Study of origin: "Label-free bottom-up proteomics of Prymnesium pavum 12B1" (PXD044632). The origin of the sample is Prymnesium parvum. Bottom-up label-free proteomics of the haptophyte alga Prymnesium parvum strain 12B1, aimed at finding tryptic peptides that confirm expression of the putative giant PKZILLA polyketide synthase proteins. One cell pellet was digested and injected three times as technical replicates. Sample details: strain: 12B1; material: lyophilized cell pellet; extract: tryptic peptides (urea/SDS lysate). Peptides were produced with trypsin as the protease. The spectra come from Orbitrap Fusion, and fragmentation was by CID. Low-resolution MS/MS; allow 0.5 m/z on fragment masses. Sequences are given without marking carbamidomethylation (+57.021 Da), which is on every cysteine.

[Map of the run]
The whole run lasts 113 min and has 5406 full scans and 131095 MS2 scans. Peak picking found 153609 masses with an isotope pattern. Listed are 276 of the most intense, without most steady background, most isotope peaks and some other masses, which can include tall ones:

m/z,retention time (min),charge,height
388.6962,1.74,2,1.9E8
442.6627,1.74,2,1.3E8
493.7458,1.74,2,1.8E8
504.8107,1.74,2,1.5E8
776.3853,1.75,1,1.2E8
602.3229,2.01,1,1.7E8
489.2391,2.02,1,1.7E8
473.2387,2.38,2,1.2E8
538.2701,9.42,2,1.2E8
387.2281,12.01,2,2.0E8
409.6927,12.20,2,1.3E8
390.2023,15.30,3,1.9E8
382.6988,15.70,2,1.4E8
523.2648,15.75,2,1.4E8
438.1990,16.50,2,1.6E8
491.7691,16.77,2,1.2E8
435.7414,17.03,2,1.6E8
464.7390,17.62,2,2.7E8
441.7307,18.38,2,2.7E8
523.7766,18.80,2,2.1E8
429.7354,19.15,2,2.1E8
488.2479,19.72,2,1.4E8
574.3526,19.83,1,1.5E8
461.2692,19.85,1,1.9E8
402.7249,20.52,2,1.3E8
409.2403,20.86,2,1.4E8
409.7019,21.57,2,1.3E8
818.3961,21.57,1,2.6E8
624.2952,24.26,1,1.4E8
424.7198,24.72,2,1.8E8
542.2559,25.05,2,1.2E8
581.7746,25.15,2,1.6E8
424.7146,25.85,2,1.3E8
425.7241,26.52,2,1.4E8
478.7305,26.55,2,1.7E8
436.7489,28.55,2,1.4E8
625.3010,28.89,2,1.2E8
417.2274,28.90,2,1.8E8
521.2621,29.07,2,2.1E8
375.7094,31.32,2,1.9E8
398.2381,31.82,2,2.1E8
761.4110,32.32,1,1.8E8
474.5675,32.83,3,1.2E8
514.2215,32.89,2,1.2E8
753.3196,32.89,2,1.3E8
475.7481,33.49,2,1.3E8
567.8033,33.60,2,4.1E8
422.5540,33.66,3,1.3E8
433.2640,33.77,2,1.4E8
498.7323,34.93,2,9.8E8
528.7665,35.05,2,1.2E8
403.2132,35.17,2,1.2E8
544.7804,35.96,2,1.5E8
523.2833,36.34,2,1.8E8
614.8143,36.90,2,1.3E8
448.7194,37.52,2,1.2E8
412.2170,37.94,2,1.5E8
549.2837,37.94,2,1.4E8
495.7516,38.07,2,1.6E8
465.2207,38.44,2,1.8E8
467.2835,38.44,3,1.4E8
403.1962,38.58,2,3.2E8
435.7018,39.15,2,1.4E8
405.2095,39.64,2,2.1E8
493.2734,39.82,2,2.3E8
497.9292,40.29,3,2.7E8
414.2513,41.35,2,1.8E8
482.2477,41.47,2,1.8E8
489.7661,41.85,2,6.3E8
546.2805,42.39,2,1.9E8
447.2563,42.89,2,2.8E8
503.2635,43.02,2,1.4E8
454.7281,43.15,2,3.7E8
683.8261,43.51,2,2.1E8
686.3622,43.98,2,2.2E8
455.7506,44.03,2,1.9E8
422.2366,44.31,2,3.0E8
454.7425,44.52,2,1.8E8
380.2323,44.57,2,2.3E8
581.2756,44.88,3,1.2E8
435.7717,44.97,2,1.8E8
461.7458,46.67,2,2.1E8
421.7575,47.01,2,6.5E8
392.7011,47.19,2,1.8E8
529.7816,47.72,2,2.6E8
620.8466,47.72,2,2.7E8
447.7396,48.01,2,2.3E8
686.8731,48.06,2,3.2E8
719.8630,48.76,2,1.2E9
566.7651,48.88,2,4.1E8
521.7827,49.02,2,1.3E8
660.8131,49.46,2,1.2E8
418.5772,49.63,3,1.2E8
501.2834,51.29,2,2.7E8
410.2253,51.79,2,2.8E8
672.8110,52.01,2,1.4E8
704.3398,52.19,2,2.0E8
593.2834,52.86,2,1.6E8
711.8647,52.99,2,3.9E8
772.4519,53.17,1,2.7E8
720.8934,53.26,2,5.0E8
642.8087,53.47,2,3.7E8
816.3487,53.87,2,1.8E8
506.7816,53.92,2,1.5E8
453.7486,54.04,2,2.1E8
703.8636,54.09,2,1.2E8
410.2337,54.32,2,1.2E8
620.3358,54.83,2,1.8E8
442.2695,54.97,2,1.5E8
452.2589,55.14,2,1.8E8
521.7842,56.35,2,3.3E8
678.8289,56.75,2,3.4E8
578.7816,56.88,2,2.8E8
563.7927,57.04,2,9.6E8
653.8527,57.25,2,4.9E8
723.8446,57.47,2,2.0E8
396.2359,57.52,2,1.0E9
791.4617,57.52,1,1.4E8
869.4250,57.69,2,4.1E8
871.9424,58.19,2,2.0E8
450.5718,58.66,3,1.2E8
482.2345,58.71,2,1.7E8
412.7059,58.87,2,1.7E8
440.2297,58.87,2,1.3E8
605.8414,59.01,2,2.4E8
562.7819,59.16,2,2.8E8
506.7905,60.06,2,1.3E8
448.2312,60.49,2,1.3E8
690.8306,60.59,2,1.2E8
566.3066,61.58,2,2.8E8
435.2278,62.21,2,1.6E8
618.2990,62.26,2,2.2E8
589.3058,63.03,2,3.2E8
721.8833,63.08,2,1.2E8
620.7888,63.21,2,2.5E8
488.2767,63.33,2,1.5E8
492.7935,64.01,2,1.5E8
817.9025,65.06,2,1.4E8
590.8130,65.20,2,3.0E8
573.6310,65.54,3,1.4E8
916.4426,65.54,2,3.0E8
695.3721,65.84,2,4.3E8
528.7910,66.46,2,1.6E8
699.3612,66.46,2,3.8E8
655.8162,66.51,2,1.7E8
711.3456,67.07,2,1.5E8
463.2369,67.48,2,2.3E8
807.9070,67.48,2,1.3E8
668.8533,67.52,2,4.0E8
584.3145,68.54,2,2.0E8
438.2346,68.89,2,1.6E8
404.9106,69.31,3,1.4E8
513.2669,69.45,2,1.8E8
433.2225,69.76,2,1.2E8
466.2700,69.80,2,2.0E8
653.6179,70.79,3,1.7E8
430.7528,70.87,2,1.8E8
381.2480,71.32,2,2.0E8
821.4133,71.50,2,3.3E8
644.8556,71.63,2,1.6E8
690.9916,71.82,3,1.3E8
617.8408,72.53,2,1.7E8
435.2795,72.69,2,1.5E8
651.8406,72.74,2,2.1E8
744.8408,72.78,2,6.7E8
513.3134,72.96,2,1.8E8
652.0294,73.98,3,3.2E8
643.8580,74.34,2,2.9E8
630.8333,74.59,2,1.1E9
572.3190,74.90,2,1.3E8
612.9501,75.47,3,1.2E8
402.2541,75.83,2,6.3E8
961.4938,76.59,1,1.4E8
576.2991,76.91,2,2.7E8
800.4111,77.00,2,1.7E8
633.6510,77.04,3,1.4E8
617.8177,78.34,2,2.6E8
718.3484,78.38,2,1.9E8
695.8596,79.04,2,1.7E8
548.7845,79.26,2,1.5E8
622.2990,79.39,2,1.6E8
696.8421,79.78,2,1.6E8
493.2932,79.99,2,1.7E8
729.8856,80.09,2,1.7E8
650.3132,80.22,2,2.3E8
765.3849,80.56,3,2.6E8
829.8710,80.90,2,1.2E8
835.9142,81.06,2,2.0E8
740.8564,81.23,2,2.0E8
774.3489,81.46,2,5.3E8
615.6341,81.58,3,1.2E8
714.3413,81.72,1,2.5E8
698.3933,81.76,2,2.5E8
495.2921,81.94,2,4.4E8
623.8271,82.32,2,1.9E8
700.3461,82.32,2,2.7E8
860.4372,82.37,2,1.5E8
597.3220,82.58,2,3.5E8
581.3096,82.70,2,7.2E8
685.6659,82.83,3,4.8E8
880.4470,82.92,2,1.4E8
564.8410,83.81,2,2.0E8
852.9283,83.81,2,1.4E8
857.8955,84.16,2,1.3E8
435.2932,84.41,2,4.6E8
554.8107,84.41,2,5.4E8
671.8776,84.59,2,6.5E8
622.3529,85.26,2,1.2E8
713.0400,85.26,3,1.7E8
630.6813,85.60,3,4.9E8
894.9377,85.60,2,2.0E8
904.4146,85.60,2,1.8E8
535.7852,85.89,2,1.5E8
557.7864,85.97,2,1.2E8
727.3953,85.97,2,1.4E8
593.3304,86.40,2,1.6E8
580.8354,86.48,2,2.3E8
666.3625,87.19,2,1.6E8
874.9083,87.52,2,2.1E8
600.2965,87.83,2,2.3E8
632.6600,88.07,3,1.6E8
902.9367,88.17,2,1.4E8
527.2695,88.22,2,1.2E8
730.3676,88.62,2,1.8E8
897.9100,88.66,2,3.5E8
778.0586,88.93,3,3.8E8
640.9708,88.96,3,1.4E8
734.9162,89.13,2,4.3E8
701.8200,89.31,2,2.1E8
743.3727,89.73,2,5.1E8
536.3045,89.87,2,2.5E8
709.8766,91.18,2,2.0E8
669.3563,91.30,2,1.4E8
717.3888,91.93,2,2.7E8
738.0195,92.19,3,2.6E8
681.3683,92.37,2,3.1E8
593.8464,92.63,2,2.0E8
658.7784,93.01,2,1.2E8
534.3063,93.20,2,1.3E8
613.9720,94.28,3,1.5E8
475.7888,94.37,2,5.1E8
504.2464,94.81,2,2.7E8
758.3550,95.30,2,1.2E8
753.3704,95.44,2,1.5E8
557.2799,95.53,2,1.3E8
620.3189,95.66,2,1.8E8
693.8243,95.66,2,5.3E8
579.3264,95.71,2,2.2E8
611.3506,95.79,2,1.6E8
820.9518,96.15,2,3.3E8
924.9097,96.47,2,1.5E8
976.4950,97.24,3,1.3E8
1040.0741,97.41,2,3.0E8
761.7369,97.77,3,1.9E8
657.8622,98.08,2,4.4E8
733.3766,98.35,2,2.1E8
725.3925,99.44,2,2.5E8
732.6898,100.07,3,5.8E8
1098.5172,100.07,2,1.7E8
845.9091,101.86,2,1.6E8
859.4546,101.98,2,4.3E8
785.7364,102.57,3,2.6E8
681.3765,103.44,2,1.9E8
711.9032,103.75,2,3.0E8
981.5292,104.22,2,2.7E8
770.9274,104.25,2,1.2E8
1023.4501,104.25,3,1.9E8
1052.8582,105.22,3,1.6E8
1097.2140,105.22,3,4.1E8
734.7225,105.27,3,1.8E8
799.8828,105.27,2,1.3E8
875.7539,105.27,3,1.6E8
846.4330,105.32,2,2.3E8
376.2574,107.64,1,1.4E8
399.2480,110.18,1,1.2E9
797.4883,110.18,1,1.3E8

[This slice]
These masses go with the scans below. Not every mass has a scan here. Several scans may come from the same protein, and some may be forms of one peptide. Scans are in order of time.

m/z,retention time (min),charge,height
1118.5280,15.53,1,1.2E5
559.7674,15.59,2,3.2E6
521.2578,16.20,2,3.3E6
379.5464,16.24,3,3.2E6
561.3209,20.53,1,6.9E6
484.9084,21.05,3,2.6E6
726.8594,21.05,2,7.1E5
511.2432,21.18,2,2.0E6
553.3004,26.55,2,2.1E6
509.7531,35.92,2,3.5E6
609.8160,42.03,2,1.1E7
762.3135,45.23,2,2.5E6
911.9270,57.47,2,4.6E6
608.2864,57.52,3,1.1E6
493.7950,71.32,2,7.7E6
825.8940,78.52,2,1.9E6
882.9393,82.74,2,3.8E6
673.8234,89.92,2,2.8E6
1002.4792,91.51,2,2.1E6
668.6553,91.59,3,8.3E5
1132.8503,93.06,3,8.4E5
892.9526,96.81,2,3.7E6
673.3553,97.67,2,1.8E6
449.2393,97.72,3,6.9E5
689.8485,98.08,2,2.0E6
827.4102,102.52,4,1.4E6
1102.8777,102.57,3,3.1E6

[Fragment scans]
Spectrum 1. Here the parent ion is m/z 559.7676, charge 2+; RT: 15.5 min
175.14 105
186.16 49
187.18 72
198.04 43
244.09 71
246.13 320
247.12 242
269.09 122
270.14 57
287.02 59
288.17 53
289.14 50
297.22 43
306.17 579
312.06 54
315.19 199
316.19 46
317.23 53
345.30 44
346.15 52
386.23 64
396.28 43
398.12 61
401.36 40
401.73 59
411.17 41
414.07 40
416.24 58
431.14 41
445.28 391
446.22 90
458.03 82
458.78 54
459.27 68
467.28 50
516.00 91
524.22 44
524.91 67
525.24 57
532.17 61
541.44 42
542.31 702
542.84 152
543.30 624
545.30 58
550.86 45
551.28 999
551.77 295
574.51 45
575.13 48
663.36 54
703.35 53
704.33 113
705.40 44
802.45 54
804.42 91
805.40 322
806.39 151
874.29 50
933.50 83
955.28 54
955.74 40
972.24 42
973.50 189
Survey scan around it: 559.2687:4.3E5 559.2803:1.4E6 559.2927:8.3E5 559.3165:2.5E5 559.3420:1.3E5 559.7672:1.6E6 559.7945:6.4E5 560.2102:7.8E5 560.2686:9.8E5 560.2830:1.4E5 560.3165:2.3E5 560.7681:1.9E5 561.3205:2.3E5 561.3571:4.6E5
Peptide call: ADGATEEQAVK
Assignment confidence: 99%
Source protein: cGMP-dependent protein kinase (AB1Y20_003883, A0AB34J666)
Matched peaks: b2 at 187.18, b3 at 244.09, y2 at 246.13, b4-H2O at 297.22, b4 at 315.19, y3 at 317.23, b5-H2O at 398.12, b5 at 416.24, y4 at 445.28, y4 isotope at 446.22, y10(2+) at 524.22, b6 at 545.30, y6 at 703.35, b8 at 802.45, y7 at 804.42

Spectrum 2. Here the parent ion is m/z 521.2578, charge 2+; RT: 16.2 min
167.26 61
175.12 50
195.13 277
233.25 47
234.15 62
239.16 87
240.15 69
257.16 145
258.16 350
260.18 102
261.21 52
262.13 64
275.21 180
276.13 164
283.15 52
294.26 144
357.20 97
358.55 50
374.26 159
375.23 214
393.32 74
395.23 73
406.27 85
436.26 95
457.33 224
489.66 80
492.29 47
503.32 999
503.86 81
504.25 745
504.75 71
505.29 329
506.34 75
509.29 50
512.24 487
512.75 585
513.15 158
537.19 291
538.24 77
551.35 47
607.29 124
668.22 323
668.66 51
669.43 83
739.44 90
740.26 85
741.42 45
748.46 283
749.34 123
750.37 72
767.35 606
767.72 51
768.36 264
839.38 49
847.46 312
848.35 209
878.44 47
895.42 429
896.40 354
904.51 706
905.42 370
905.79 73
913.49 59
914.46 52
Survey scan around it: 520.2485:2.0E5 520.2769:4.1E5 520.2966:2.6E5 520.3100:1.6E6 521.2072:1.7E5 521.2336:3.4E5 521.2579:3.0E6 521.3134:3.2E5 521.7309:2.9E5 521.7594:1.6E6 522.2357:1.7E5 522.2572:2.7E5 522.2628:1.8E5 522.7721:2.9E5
Peptide call: HGVNEMVQK
Assignment confidence: 99%
Source protein: UMP-CMP kinase (AB1Y20_000184, A0AB34K458)
Matched peaks: a2 at 167.26, b2 at 195.13, y2-H2O at 257.16, y2-NH3 at 258.16, y2 at 275.21, b3 at 294.26, y3-NH3 at 357.20, y3 at 374.26, y4 at 505.29, y4 isotope at 506.34, a5 at 509.29, precursor-H2O(2+) at 512.75, b5 at 537.19, b5 isotope at 538.24, b6 at 668.22, y6 at 748.46, b7 at 767.35, y7 at 847.46, y7 isotope at 848.35, b8-NH3 at 878.44, b8 at 895.42, y8 at 904.51, y8 isotope at 905.42

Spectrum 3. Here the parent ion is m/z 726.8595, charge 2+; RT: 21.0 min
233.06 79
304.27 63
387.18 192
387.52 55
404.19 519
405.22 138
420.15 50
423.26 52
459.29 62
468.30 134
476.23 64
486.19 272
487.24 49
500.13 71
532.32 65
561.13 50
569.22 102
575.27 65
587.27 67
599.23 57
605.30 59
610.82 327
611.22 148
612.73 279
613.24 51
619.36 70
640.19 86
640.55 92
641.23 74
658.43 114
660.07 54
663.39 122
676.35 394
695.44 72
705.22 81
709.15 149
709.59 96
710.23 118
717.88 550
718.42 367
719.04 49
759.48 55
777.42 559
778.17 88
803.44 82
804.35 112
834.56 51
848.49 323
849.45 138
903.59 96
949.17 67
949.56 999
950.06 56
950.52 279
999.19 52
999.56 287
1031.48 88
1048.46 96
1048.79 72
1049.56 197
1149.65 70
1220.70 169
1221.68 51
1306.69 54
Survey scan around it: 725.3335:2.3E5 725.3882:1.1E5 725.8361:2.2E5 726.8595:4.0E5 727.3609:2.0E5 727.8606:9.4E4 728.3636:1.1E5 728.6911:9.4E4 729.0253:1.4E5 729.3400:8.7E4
Peptide call: TMATVTATGSKPCK
Assignment confidence: 99%
Source protein: cGMP-dependent protein kinase (AB1Y20_003883, A0AB34J666)
Matched peaks: b2 at 233.06, b3 at 304.27, b4-H2O or y3-NH3 at 387.18, y3 at 404.19, b4 at 405.22, a5 at 476.23, b5-H2O at 486.19, y4 at 532.32, y11(2+) at 575.27, b6-H2O at 587.27, b6 at 605.30, y12(2+) at 610.82, y5 at 619.36, b7-H2O or y6-H2O at 658.43, y6 or b7 at 676.35, precursor-H2O(2+) at 717.88, y7 at 777.42, b9 at 834.56, y8 at 848.49, y8 isotope at 849.45, y9 at 949.56, b11-H2O or y10-NH3 at 1031.48, y10 at 1048.46, b11 at 1049.56, y11 at 1149.65, y12 at 1220.70, y12 isotope at 1221.68, b13 at 1306.69

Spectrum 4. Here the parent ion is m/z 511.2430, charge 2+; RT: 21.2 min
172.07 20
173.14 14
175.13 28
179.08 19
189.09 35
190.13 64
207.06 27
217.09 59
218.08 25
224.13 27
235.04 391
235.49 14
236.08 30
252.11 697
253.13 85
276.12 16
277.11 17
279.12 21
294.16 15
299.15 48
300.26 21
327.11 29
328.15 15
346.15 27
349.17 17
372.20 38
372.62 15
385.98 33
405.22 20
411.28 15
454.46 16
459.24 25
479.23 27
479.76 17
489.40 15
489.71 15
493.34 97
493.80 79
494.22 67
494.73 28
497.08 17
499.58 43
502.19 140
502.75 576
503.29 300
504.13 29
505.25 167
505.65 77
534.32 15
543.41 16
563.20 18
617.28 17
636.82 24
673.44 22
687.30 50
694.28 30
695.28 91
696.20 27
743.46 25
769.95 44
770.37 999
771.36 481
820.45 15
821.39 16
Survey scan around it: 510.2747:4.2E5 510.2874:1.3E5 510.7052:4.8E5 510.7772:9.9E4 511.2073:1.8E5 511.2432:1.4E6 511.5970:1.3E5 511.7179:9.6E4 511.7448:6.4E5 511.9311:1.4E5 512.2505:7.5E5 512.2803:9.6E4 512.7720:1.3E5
Peptide call: NHPFYTSR
Assignment confidence: 80%
Source protein: cGMP-dependent protein kinase (AB1Y20_003883, A0AB34J666), if the peptide is right
Matched peaks: y1 at 175.13, a2 at 224.13, b2-NH3 at 235.04, b2 at 252.11, y3-NH3 at 346.15, b4-NH3 at 479.23, precursor-H2O(2+) at 502.19, y5 at 673.44, y6 at 770.37, y6 isotope at 771.36

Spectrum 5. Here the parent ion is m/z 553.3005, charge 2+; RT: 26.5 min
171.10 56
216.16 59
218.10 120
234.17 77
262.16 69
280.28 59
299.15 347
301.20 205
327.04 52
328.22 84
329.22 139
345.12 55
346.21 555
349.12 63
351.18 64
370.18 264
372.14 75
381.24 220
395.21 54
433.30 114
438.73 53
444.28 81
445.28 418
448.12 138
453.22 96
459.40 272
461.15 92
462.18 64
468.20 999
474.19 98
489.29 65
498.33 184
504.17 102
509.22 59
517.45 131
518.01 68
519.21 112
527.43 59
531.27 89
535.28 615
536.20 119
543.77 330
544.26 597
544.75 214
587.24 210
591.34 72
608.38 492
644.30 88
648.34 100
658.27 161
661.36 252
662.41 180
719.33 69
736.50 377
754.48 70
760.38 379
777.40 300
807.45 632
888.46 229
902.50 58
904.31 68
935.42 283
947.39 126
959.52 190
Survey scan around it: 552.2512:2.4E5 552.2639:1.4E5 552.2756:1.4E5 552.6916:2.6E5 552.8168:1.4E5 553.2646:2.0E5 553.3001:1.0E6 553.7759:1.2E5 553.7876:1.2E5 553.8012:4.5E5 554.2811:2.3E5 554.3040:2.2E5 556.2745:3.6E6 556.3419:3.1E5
Peptide call: AVQAQYVQAK
Assignment confidence: 99%
Source protein: Pre-mRNA-splicing factor SYF1 (AB1Y20_008438, A0AB34ITK0)
Matched peaks: b2 at 171.10, y2 at 218.10, b3 at 299.15, y3-H2O at 328.22, y3-NH3 at 329.22, y3 at 346.21, b4 at 370.18, y4 at 445.28, y8(2+) at 468.20, b5 at 498.33, y9(2+) at 518.01, precursor-H2O(2+) at 544.26, y5-NH3 at 591.34, y5 at 608.38, b6-NH3 at 644.30, b6 at 661.36, y6-NH3 at 719.33, y6 at 736.50, b7 at 760.38, y7 at 807.45, b8 at 888.46, y8 at 935.42, b9 at 959.52

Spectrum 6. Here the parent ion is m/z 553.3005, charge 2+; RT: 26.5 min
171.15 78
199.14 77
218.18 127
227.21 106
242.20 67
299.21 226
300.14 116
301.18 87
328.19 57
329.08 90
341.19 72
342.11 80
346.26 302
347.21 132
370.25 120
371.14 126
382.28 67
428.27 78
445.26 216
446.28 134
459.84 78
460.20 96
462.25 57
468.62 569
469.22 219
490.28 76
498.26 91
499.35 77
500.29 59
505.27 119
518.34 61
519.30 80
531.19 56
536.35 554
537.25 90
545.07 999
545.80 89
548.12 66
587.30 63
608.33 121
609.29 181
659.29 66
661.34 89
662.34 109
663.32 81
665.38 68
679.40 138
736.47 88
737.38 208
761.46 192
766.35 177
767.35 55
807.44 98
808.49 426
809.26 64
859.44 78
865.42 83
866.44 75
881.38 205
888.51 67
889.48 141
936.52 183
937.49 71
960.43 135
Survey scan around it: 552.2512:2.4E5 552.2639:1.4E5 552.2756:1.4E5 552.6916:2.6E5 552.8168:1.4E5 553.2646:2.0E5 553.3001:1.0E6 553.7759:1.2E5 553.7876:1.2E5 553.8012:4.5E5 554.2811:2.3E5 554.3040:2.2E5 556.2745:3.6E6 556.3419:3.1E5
Same precursor as scan 5 and at about the same time. Shared peaks include scan 5's b8, y2, y3, y4, y5, y6, y7 and y8(2+).
Peptide call: AVQAQYVQAK
Assignment confidence: 99%
Source protein: Pre-mRNA-splicing factor SYF1 (AB1Y20_008438, A0AB34ITK0)
Matched peaks: b2 at 171.15, y2 at 218.18, b3 at 299.21, y3-H2O at 328.19, y3 at 346.26, b4 at 370.25, y4-NH3 at 428.27, y4 at 445.26, y8(2+) at 468.62, b5 at 498.26, y5 at 608.33, b6 at 661.34, y6 at 736.47, y7 at 807.44, b8 at 888.51

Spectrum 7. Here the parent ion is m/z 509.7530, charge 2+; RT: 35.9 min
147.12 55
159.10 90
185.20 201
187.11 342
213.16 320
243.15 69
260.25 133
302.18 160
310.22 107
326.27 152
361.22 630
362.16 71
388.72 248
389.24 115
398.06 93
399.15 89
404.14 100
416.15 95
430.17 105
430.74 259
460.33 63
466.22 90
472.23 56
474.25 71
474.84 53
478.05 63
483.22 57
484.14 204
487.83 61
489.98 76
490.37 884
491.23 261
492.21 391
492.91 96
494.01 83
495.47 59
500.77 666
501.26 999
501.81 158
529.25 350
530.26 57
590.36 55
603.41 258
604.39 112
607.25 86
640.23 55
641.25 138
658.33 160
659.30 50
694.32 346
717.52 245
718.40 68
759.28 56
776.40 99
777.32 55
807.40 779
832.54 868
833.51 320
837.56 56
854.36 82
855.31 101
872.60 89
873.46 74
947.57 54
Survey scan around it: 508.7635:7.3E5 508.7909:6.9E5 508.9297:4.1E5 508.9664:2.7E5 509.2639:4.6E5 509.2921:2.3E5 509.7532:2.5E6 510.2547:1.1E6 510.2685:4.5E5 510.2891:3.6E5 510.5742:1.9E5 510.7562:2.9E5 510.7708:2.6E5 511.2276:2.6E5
Peptide call: ADDNIETIK
Assignment confidence: 99%
Source protein: UMP-CMP kinase (AB1Y20_000184, A0AB34K458)
Matched peaks: y1 at 147.12, a2 at 159.10, b2 at 187.11, y2-NH3 at 243.15, y2 at 260.25, b3 at 302.18, y3 at 361.22, y3 isotope at 362.16, b4 at 416.15, y8(2+) at 474.25, y4 at 490.37, y4 isotope at 491.23, precursor-H2O(2+) at 500.77, b5 at 529.25, b5 isotope at 530.26, y5 at 603.41, y5 isotope at 604.39, b6-H2O at 640.23, b6-NH3 at 641.25, b6 at 658.33, b6 isotope at 659.30, y6 at 717.52, y6 isotope at 718.40, b7 at 759.28, y7 at 832.54, y7 isotope at 833.51, b8-H2O at 854.36, b8 at 872.60, y8 at 947.57

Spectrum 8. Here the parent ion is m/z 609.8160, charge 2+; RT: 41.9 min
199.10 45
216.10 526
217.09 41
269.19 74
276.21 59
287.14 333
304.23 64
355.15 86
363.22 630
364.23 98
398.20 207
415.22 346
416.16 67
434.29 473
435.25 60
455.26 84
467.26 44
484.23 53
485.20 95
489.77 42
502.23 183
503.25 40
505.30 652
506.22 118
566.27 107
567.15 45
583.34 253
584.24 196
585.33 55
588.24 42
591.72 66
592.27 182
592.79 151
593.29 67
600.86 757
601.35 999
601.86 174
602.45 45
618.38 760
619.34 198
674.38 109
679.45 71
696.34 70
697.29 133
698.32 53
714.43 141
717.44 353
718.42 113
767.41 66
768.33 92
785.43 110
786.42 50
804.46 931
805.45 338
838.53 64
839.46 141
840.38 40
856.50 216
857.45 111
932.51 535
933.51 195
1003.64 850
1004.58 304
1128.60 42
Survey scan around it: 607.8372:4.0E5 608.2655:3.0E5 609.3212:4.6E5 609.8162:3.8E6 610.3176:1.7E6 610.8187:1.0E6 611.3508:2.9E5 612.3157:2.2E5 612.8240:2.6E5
Peptide call: no peptide assigned

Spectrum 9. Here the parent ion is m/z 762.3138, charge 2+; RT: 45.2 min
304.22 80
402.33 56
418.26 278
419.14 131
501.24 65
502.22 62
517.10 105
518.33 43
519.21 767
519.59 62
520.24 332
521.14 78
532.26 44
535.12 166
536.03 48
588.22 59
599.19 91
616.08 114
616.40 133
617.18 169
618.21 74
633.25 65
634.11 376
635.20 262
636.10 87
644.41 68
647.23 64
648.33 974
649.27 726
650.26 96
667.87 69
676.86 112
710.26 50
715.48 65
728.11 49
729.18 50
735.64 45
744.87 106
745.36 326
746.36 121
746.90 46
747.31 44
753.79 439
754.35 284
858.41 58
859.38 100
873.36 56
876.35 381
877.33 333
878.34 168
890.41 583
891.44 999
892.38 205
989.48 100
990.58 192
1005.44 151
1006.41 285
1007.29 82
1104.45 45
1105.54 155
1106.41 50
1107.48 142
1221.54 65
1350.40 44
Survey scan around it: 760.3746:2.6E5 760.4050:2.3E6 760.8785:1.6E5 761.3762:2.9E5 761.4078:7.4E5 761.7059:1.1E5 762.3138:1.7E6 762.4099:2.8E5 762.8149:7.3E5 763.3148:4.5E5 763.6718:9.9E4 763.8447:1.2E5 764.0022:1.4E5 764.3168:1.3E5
Peptide call: DGSCDVEIETNER
Assignment confidence: 99%
Source protein: cGMP-dependent protein kinase (AB1Y20_003883, A0AB34J666)
Matched peaks: y2 at 304.22, y3 at 418.26, y4-H2O at 501.24, b5-H2O at 517.10, y4 at 519.21, b5 at 535.12, b5 isotope at 536.03, b6 at 634.11, y5 at 648.33, precursor-H2O(2+) at 753.79, b8-H2O at 858.41, y7-NH3 at 873.36, b8 at 876.35, y7 at 890.41, y8 at 989.48, b9 at 1005.44, y9 at 1104.45, b10 at 1106.41

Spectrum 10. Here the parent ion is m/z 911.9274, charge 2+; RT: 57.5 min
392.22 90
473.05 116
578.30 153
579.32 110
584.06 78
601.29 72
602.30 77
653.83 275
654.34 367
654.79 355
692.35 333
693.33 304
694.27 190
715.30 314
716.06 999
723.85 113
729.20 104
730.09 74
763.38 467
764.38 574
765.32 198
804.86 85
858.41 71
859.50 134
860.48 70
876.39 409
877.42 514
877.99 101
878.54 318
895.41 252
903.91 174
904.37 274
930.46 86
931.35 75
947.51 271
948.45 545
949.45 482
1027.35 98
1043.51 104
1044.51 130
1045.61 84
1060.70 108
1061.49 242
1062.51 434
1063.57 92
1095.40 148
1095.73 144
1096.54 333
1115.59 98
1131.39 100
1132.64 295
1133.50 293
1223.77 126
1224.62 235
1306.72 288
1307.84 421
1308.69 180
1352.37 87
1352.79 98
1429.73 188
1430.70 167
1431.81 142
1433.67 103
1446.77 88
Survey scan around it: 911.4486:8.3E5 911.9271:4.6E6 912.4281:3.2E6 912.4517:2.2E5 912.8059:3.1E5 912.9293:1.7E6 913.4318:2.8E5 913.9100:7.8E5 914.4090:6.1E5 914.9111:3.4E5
Peptide call: DTQQQQFALANDAGSTK
Assignment confidence: 99%
Source protein: cGMP-dependent protein kinase (AB1Y20_003883, A0AB34J666)
Matched peaks: y4 at 392.22, y6 at 578.30, b5-NH3 at 584.06, b5 at 601.29, y7 at 692.35, b6 at 729.20, y8 at 763.38, b7-NH3 or y9-NH3 at 859.50, b7 or y9 at 876.39, b8-NH3 or y10-NH3 at 930.46, y10 at 947.51, b9-NH3 at 1043.51

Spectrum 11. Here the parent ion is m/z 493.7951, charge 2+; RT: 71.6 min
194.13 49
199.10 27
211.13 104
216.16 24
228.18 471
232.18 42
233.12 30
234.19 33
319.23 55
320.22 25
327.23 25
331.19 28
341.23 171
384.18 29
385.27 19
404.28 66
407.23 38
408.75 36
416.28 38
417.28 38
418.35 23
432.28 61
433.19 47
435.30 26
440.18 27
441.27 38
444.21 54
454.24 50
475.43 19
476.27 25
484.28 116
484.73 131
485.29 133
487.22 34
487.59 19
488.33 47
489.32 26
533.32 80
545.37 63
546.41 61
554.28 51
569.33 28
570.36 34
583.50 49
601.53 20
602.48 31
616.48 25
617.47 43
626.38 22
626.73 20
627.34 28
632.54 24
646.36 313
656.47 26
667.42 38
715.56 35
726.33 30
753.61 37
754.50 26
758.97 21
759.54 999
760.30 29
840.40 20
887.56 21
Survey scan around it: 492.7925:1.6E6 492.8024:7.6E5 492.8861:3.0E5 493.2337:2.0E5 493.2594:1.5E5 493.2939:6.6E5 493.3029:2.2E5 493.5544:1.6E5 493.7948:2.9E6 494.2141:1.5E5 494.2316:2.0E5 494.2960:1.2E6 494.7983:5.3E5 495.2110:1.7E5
Peptide call: VQLLEGLSK
Assignment confidence: 99%
Source protein: cGMP-dependent protein kinase (AB1Y20_003883, A0AB34J666)
Matched peaks: b2-NH3 at 211.13, y2-H2O at 216.16, b2 at 228.18, y2 at 234.19, b3 at 341.23, y4 at 404.28, b4 at 454.24, precursor-H2O(2+) at 484.73, y5 at 533.32, b5 at 583.50, y6 at 646.36, b7 at 753.61, y7 at 759.54, y8 at 887.56

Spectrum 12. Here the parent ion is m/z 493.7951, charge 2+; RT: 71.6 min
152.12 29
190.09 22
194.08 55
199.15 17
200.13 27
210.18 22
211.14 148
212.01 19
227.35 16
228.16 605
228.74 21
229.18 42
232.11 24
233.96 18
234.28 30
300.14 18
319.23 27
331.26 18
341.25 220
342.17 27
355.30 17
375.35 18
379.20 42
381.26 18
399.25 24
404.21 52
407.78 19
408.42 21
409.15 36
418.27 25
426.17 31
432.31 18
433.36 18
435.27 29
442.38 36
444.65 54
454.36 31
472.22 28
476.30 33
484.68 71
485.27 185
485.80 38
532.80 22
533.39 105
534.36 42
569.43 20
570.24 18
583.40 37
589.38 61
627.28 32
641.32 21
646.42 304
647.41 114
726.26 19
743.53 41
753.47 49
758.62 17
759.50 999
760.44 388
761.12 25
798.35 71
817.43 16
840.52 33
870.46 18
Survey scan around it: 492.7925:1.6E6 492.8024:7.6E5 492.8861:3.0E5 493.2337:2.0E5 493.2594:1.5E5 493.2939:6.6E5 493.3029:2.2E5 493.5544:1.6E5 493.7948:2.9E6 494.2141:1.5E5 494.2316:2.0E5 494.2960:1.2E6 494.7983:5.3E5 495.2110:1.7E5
Same precursor as scan 11 and at about the same time. Recurring here: scan 11's b4, b5, b7, y2, y4, y5, y6 and y7.
Peptide call: VQLLEGLSK
Assignment confidence: 99%
Source protein: cGMP-dependent protein kinase (AB1Y20_003883, A0AB34J666)
Matched peaks: a2 at 200.13, b2-H2O at 210.18, b2-NH3 at 211.14, b2 at 228.16, y2 at 234.28, b3 at 341.25, y4 at 404.21, b4 at 454.36, y5 at 533.39, y5 isotope at 534.36, b5 at 583.40, y6 at 646.42, y6 isotope at 647.41, b7 at 753.47, y7 at 759.50, y7 isotope at 760.44, b8 at 840.52

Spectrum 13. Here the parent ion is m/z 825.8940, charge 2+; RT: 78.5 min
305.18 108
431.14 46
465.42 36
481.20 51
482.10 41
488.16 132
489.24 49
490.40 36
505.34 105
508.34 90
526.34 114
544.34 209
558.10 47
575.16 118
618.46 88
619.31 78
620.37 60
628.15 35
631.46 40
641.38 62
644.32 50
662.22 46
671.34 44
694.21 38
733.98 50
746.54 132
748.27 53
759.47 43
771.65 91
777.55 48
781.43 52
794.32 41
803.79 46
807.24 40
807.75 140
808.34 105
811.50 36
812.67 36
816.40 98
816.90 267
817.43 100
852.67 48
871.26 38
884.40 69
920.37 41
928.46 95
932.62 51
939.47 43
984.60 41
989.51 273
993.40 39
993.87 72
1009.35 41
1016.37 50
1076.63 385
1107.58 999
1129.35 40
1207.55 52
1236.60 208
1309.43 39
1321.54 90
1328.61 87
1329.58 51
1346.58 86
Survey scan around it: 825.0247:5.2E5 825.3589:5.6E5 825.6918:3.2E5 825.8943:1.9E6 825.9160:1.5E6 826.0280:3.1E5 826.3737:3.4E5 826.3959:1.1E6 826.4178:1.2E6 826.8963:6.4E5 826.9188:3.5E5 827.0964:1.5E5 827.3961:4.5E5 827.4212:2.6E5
Peptide call: NTNNMSGWQLTVGTK
Assignment confidence: 99%
Source protein: UMP-CMP kinase (AB1Y20_000184, A0AB34K458)
Matched peaks: y3 at 305.18, y5-NH3 at 488.16, y5-NH3 isotope at 489.24, y5 at 505.34, b5-NH3 at 558.10, b5 at 575.16, y6 at 618.46, b6-H2O at 644.32, b6 at 662.22, y7 at 746.54, precursor-H2O(2+) at 816.90, y8 at 932.62, y9 at 989.51, b9-NH3 at 1016.37, y10 at 1076.63, b10-NH3 at 1129.35, y11 at 1207.55, y12 at 1321.54, b12-H2O at 1328.61, b12 at 1346.58

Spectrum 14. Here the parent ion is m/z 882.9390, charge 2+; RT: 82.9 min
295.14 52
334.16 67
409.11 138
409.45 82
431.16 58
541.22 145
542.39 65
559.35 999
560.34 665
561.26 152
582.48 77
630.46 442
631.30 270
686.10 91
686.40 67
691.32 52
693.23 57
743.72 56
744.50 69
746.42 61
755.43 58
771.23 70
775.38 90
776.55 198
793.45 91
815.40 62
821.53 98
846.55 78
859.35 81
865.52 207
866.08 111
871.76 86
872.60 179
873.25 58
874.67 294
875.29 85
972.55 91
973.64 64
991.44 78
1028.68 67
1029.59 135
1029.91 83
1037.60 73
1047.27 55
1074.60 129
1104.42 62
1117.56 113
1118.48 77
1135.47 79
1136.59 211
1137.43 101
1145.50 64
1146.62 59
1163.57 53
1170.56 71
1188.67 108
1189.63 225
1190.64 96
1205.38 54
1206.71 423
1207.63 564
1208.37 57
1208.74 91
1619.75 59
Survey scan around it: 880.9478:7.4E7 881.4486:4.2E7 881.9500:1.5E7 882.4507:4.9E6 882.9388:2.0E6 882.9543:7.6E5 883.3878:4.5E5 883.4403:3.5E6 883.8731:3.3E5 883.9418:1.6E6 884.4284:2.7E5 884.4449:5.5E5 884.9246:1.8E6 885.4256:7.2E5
Peptide call: FGESAEATTGAIAPPAFK
Assignment confidence: 90%
Source protein: cGMP-dependent protein kinase (AB1Y20_003883, A0AB34J666)
Matched peaks: b3 at 334.16, y5 at 559.35, y6 at 630.46, y7 at 743.72, b8-H2O at 775.38, b8 at 793.45, y9 at 871.76, y10 at 972.55, y10 isotope at 973.64, b12-H2O at 1117.56, b12-H2O isotope at 1118.48, b12 at 1135.47, b13-H2O at 1188.67, b13 at 1206.71

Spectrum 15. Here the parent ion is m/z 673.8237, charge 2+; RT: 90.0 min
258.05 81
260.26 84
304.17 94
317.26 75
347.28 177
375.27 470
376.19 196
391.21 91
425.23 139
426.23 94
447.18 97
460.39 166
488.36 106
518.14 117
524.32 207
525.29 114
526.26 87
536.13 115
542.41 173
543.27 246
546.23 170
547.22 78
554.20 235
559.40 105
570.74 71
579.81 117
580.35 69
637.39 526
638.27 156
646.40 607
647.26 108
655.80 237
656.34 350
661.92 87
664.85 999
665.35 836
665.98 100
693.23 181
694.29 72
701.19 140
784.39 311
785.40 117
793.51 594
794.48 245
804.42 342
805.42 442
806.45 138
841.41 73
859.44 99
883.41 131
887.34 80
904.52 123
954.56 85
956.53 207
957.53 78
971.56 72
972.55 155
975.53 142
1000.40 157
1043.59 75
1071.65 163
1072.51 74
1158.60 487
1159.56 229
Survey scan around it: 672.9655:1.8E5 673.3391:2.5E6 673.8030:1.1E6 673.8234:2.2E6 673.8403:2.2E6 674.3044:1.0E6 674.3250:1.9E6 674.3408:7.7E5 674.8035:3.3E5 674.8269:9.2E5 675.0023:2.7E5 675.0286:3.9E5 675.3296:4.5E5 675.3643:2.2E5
Peptide call: STSDYFGELSLK
Assignment confidence: 99%
Source protein: cGMP-dependent protein kinase (AB1Y20_003883, A0AB34J666)
Matched peaks: b3-H2O at 258.05, y2 at 260.26, y3 at 347.28, b4 at 391.21, y4 at 460.39, b5 at 554.20, y10-H2O(2+) at 570.74, y10(2+) at 579.81, y6 at 646.40, y6 isotope at 647.26, precursor-H2O(2+) at 664.85, b6 at 701.19, y7 at 793.51, y7 isotope at 794.48, b8 at 887.34, y8 at 956.53, y8 isotope at 957.53, b9 at 1000.40, y9 at 1071.65, y9 isotope at 1072.51, y10 at 1158.60, y10 isotope at 1159.56

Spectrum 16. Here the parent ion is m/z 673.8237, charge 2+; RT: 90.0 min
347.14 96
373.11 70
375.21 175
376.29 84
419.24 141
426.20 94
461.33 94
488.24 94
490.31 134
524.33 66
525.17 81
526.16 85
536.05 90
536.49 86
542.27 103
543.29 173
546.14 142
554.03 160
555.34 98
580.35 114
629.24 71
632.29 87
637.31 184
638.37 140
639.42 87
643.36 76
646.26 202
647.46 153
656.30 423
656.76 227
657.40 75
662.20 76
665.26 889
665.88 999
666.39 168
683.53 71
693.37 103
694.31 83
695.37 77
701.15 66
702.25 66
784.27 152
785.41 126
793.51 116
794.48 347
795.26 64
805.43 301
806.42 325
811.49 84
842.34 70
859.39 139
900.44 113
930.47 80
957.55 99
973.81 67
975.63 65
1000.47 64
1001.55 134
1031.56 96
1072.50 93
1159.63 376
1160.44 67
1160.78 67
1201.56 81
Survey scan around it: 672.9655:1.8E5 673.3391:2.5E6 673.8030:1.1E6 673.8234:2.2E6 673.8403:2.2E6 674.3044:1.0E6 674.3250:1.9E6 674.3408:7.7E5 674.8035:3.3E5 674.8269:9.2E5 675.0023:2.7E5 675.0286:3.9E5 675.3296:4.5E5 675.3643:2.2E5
Same precursor as scan 15 and at about the same time. Shared peaks include scan 15's b5, b6, b9, y3, y6 and y7.
Peptide call: STSDYFGELSLK
Assignment confidence: 90%
Source protein: cGMP-dependent protein kinase (AB1Y20_003883, A0AB34J666)
Matched peaks: y3 at 347.14, b4-H2O at 373.11, a5 at 526.16, b5-H2O at 536.05, b5 at 554.03, y6-NH3 at 629.24, y6 at 646.26, b6 at 701.15, y7 at 793.51, b9 at 1000.47

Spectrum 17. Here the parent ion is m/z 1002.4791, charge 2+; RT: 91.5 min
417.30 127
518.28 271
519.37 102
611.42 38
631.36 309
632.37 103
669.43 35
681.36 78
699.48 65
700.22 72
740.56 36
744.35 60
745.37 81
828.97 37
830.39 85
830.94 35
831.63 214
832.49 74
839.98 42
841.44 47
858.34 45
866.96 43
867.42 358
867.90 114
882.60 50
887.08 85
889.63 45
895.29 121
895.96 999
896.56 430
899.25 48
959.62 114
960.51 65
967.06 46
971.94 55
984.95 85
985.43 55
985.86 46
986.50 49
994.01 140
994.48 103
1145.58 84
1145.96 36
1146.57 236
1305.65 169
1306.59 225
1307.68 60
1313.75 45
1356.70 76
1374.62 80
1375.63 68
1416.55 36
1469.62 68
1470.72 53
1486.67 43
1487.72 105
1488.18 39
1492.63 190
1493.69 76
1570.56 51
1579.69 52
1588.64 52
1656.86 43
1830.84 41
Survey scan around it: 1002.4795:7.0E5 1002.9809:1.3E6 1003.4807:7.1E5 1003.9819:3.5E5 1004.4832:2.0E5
Peptide call: TLGPGSWCGEQSLLTGNAR
Assignment confidence: 99%
Source protein: cGMP-dependent protein kinase (AB1Y20_003883, A0AB34J666)
Matched peaks: y4 at 417.30, y5 at 518.28, y5 isotope at 519.37, y6 at 631.36, y6 isotope at 632.37, b7-H2O at 681.36, b7 at 699.48, y7 at 744.35, y8 at 831.63, y8 isotope at 832.49, b8-H2O at 841.44, y16(2+) at 866.96, y17(2+) at 895.29, y9 at 959.62, y9 isotope at 960.51, y11 at 1145.58, y12 at 1305.65, b13-NH3 at 1356.70, b14-NH3 at 1469.62, b14-NH3 isotope at 1470.72, b14 at 1486.67

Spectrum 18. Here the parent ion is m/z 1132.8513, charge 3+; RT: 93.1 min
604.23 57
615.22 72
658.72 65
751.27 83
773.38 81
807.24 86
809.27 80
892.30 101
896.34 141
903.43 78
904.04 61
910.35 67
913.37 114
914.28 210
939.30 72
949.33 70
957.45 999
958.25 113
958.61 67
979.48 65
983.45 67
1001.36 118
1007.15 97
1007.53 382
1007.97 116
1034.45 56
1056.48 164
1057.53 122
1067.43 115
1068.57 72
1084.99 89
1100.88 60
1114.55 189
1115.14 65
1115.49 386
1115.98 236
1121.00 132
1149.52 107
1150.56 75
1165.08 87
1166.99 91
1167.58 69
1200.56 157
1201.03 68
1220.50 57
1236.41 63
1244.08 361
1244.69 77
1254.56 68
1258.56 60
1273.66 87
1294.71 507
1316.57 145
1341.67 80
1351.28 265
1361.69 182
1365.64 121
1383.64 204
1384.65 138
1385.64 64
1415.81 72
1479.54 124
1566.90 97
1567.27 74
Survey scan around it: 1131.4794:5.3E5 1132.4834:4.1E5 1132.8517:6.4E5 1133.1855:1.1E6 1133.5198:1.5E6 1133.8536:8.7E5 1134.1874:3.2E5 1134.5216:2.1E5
Peptide call: YTSSGAELTSGLSEPMGDGSGALTAVPNDHAFEK
Assignment confidence: 90%
Source protein: cGMP-dependent protein kinase (AB1Y20_003883, A0AB34J666)
Matched peaks: b8 at 809.27, b18(2+) or b9-H2O at 892.30, b9 at 910.35, y8 at 957.45, b10-H2O at 979.48, y20(2+) at 1007.53, y9 at 1056.48, y9 isotope at 1057.53, b23(2+) at 1084.99, y22(2+) at 1115.49, b12-H2O at 1149.52, b12-H2O isotope at 1150.56, b12 at 1167.58, y24(2+) at 1200.56, b26(2+) at 1220.50, y25(2+) at 1244.08, b13 at 1254.56, y26(2+) at 1294.71, y12 at 1341.67, y27(2+) at 1351.28, b14-H2O at 1365.64, b14 or b29(2+) at 1383.64, y28(2+) at 1415.81, y30(2+) or b31-NH3(2+) at 1479.54, y32(2+) at 1566.90

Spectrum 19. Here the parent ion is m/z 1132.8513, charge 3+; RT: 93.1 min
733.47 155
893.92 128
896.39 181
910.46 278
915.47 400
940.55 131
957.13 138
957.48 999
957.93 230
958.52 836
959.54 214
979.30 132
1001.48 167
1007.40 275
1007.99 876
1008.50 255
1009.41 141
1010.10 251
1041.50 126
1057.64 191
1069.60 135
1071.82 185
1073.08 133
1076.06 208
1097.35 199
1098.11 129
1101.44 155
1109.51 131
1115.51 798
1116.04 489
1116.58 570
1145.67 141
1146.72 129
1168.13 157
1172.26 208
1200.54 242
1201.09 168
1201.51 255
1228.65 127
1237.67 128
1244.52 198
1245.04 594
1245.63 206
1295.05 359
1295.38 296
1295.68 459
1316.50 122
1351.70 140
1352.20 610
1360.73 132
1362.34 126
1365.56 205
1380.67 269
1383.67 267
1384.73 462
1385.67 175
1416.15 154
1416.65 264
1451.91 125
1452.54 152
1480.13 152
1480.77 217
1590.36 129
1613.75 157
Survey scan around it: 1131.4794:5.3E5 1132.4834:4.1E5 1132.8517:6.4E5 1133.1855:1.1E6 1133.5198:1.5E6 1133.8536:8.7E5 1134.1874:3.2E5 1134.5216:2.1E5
The same precursor as scan 18 and at about the same time. Recurring here: scan 18's b9, y8, y22(2+), y24(2+) and y26(2+).
Peptide call: YTSSGAELTSGLSEPMGDGSGALTAVPNDHAFEK
Assignment confidence: 90%
Source protein: cGMP-dependent protein kinase (AB1Y20_003883, A0AB34J666)
Matched peaks: y18(2+) at 893.92, b9 at 910.46, y8 at 957.48, b23-H2O(2+) at 1076.06, y22(2+) at 1115.51, y23(2+) at 1172.26, y24(2+) at 1200.54, y11 at 1228.65, y26(2+) at 1295.05, b14 or b29(2+) at 1383.67, b15 at 1480.77, y16 at 1613.75

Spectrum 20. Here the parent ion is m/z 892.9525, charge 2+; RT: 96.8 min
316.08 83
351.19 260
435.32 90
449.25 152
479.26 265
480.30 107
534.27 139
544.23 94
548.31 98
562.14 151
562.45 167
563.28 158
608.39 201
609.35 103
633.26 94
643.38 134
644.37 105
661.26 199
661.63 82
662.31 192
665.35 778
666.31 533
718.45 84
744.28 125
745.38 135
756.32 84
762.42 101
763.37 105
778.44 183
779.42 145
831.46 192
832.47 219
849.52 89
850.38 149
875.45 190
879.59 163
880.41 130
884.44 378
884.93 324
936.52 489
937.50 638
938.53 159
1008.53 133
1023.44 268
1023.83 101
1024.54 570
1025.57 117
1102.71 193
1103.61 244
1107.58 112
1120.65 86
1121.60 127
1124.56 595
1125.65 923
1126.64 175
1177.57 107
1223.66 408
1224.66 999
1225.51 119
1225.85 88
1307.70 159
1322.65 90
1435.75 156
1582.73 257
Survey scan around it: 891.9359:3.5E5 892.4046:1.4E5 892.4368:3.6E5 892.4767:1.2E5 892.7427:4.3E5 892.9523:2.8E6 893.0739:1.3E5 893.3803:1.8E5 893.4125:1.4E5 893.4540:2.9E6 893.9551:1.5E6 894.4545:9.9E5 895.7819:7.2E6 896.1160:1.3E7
Peptide call: LSDFVVTSGTLGEGAFGK
Assignment confidence: 99%
Source protein: cGMP-dependent protein kinase (AB1Y20_003883, A0AB34J666)
Matched peaks: b3 at 316.08, y3 at 351.19, a4 at 435.32, y5 at 479.26, y5 isotope at 480.30, a5 at 534.27, b5-H2O at 544.23, y6 at 608.39, y6 isotope at 609.35, b6-H2O at 643.38, b6 at 661.26, y7 at 665.35, b7 at 762.42, y8 at 778.44, b8-H2O at 831.46, b8 at 849.52, y9 at 879.59, precursor-H2O(2+) at 884.44, precursor-NH3(2+) at 884.93, y10 at 936.52, y11 at 1023.44, y12-NH3 at 1107.58, b11 at 1120.65, y12 at 1124.56, b12 at 1177.57, y13 at 1223.66, y14 at 1322.65

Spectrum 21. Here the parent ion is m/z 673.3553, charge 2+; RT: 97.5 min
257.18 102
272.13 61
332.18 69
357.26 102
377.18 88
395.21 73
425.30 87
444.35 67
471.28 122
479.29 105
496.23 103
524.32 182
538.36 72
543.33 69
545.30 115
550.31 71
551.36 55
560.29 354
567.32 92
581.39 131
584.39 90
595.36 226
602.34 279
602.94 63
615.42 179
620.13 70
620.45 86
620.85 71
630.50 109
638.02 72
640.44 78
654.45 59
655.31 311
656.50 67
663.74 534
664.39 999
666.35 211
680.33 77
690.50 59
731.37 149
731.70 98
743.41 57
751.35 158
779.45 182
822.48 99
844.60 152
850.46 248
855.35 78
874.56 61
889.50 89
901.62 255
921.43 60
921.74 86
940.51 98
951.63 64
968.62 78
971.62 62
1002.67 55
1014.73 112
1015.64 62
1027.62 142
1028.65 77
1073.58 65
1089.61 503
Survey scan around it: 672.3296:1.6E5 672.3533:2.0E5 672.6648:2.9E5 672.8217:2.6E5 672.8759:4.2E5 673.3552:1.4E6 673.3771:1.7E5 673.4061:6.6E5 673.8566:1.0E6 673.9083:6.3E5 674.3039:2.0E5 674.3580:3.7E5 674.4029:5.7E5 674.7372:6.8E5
Peptide call: AANPAAALAAEFTK
Assignment confidence: 99%
Source protein: UMP-CMP kinase (AB1Y20_000184, A0AB34K458)
Matched peaks: b3 at 257.18, y3-H2O at 377.18, y3 at 395.21, b5 at 425.30, b6-NH3 at 479.29, b6 at 496.23, y4 at 524.32, y11(2+) at 545.30, b7-NH3 at 550.31, b7 at 567.32, y5 at 595.36, y12(2+) at 602.34, y13(2+) at 638.02, precursor-H2O(2+) at 664.39, y6 at 666.35, b8 at 680.33, b9 at 751.35, y7 at 779.45, b10 at 822.48, y8 at 850.46, y9 at 921.43, b11 at 951.63, y11 at 1089.61

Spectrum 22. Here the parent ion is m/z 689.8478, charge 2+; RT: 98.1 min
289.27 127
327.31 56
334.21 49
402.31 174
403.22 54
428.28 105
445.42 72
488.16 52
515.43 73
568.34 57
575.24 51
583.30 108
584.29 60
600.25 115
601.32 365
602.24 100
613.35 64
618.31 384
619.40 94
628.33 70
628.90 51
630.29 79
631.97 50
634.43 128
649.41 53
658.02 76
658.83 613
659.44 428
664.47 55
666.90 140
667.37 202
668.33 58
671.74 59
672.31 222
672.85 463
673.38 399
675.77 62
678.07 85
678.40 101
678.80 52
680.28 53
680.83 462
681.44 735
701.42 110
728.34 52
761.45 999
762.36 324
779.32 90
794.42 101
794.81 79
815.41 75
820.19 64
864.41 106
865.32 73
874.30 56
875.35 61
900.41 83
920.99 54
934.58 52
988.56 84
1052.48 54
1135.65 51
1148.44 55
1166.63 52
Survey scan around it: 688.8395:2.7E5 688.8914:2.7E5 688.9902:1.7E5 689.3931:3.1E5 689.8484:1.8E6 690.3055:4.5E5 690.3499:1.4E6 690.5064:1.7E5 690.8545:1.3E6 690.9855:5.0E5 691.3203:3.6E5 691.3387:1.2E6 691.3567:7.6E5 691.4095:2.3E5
Peptide call: GSVFNLPPFDASK
Assignment confidence: 75%
Source protein: cGMP-dependent protein kinase (AB1Y20_003883, A0AB34J666), if the peptide is right
Matched peaks: y4-H2O at 402.31, b5-NH3 at 488.16, y10(2+) at 568.34, b6-H2O at 600.25, b6-NH3 at 601.32, b6-NH3 isotope at 602.24, b6 at 618.31, b6 isotope at 619.40, y6 at 664.47, precursor-H2O(2+) at 680.83, y7 at 761.45, y7 isotope at 762.36, b8-H2O at 794.42, y9 at 988.56, y10 at 1135.65

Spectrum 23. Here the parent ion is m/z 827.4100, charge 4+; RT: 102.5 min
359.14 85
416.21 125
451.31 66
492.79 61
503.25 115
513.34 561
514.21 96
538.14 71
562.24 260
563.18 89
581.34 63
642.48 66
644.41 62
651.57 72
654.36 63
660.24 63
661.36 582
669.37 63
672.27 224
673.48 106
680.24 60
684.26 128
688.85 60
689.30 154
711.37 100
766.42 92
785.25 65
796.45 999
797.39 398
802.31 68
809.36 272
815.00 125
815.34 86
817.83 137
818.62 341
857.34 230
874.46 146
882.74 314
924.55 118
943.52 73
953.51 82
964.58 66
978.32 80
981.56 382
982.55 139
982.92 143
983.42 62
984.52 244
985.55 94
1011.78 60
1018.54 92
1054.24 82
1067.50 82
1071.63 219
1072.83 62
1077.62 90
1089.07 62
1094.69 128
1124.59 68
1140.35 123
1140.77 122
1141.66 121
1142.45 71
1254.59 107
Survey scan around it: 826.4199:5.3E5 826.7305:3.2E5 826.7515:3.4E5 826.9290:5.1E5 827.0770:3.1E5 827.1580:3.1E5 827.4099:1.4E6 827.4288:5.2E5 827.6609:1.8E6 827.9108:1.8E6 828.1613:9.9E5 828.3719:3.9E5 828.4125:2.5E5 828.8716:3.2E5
Peptide call: LNEQQVQLLQQVMSEHDVGAGQNVVTQGEK
Assignment confidence: 90%
Source protein: cGMP-dependent protein kinase (AB1Y20_003883, A0AB34J666)
Matched peaks: y5 at 562.24, y5 isotope at 563.18, y6 at 661.36, y8 at 874.46, y18(2+) at 943.52, b8 or b16(2+) at 953.51, b19(2+) at 1089.07, b20(2+) at 1124.59

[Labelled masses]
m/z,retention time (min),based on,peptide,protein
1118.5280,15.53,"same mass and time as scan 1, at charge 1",ADGATEEQAVK,cGMP-dependent protein kinase (A0AB34J666)
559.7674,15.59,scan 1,ADGATEEQAVK,cGMP-dependent protein kinase (A0AB34J666)
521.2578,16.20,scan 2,HGVNEMVQK,UMP-CMP kinase (A0AB34K458)
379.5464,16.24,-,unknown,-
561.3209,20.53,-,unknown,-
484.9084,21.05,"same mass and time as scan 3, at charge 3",TMATVTATGSKPCK,cGMP-dependent protein kinase (A0AB34J666)
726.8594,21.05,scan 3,TMATVTATGSKPCK,cGMP-dependent protein kinase (A0AB34J666)
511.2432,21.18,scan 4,NHPFYTSR (uncertain),"cGMP-dependent protein kinase (A0AB34J666), if the peptide is right"
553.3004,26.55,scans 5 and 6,AVQAQYVQAK,Pre-mRNA-splicing factor SYF1 (A0AB34ITK0)
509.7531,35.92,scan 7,ADDNIETIK,UMP-CMP kinase (A0AB34K458)
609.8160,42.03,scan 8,unknown,-
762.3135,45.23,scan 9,DGSCDVEIETNER,cGMP-dependent protein kinase (A0AB34J666)
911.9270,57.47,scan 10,DTQQQQFALANDAGSTK,cGMP-dependent protein kinase (A0AB34J666)
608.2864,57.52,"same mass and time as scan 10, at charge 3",DTQQQQFALANDAGSTK,cGMP-dependent protein kinase (A0AB34J666)
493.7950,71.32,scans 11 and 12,VQLLEGLSK,cGMP-dependent protein kinase (A0AB34J666)
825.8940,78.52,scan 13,NTNNMSGWQLTVGTK,UMP-CMP kinase (A0AB34K458)
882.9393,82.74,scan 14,FGESAEATTGAIAPPAFK,cGMP-dependent protein kinase (A0AB34J666)
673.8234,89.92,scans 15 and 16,STSDYFGELSLK,cGMP-dependent protein kinase (A0AB34J666)
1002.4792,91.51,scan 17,TLGPGSWCGEQSLLTGNAR,cGMP-dependent protein kinase (A0AB34J666)
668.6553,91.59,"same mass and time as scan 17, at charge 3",TLGPGSWCGEQSLLTGNAR,cGMP-dependent protein kinase (A0AB34J666)
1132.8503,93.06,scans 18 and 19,YTSSGAELTSGLSEPMGDGSGALTAVPNDHAFEK,cGMP-dependent protein kinase (A0AB34J666)
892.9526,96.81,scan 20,LSDFVVTSGTLGEGAFGK,cGMP-dependent protein kinase (A0AB34J666)
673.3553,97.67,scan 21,AANPAAALAAEFTK,UMP-CMP kinase (A0AB34K458)
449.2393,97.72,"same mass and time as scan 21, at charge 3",AANPAAALAAEFTK,UMP-CMP kinase (A0AB34K458)
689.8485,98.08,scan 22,GSVFNLPPFDASK (uncertain),"cGMP-dependent protein kinase (A0AB34J666), if the peptide is right"
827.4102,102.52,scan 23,LNEQQVQLLQQVMSEHDVGAGQNVVTQGEK,cGMP-dependent protein kinase (A0AB34J666)
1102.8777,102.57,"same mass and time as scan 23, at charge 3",LNEQQVQLLQQVMSEHDVGAGQNVVTQGEK,cGMP-dependent protein kinase (A0AB34J666)

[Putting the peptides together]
- Scans 1, 3, 9, 10, 11, 12, 14, 15, 16, 17, 18, 19, 20 and 23: 11 peptides of cGMP-dependent protein kinase (AB1Y20_003883, A0AB34J666). These scans cover residues 75-87, 97-115, 271-287, 293-310, 338-367, 385-395, 456-464, 518-529, 534-547, 572-605 and 612-629 of its 949 residues. Scans 4 and 22 may belong here too.
- Scans 2, 7, 13 and 21: 4 peptides of UMP-CMP kinase (AB1Y20_000184, A0AB34K458). These scans cover residues 12-20, 30-43, 196-210 and 240-248 of its 301 residues.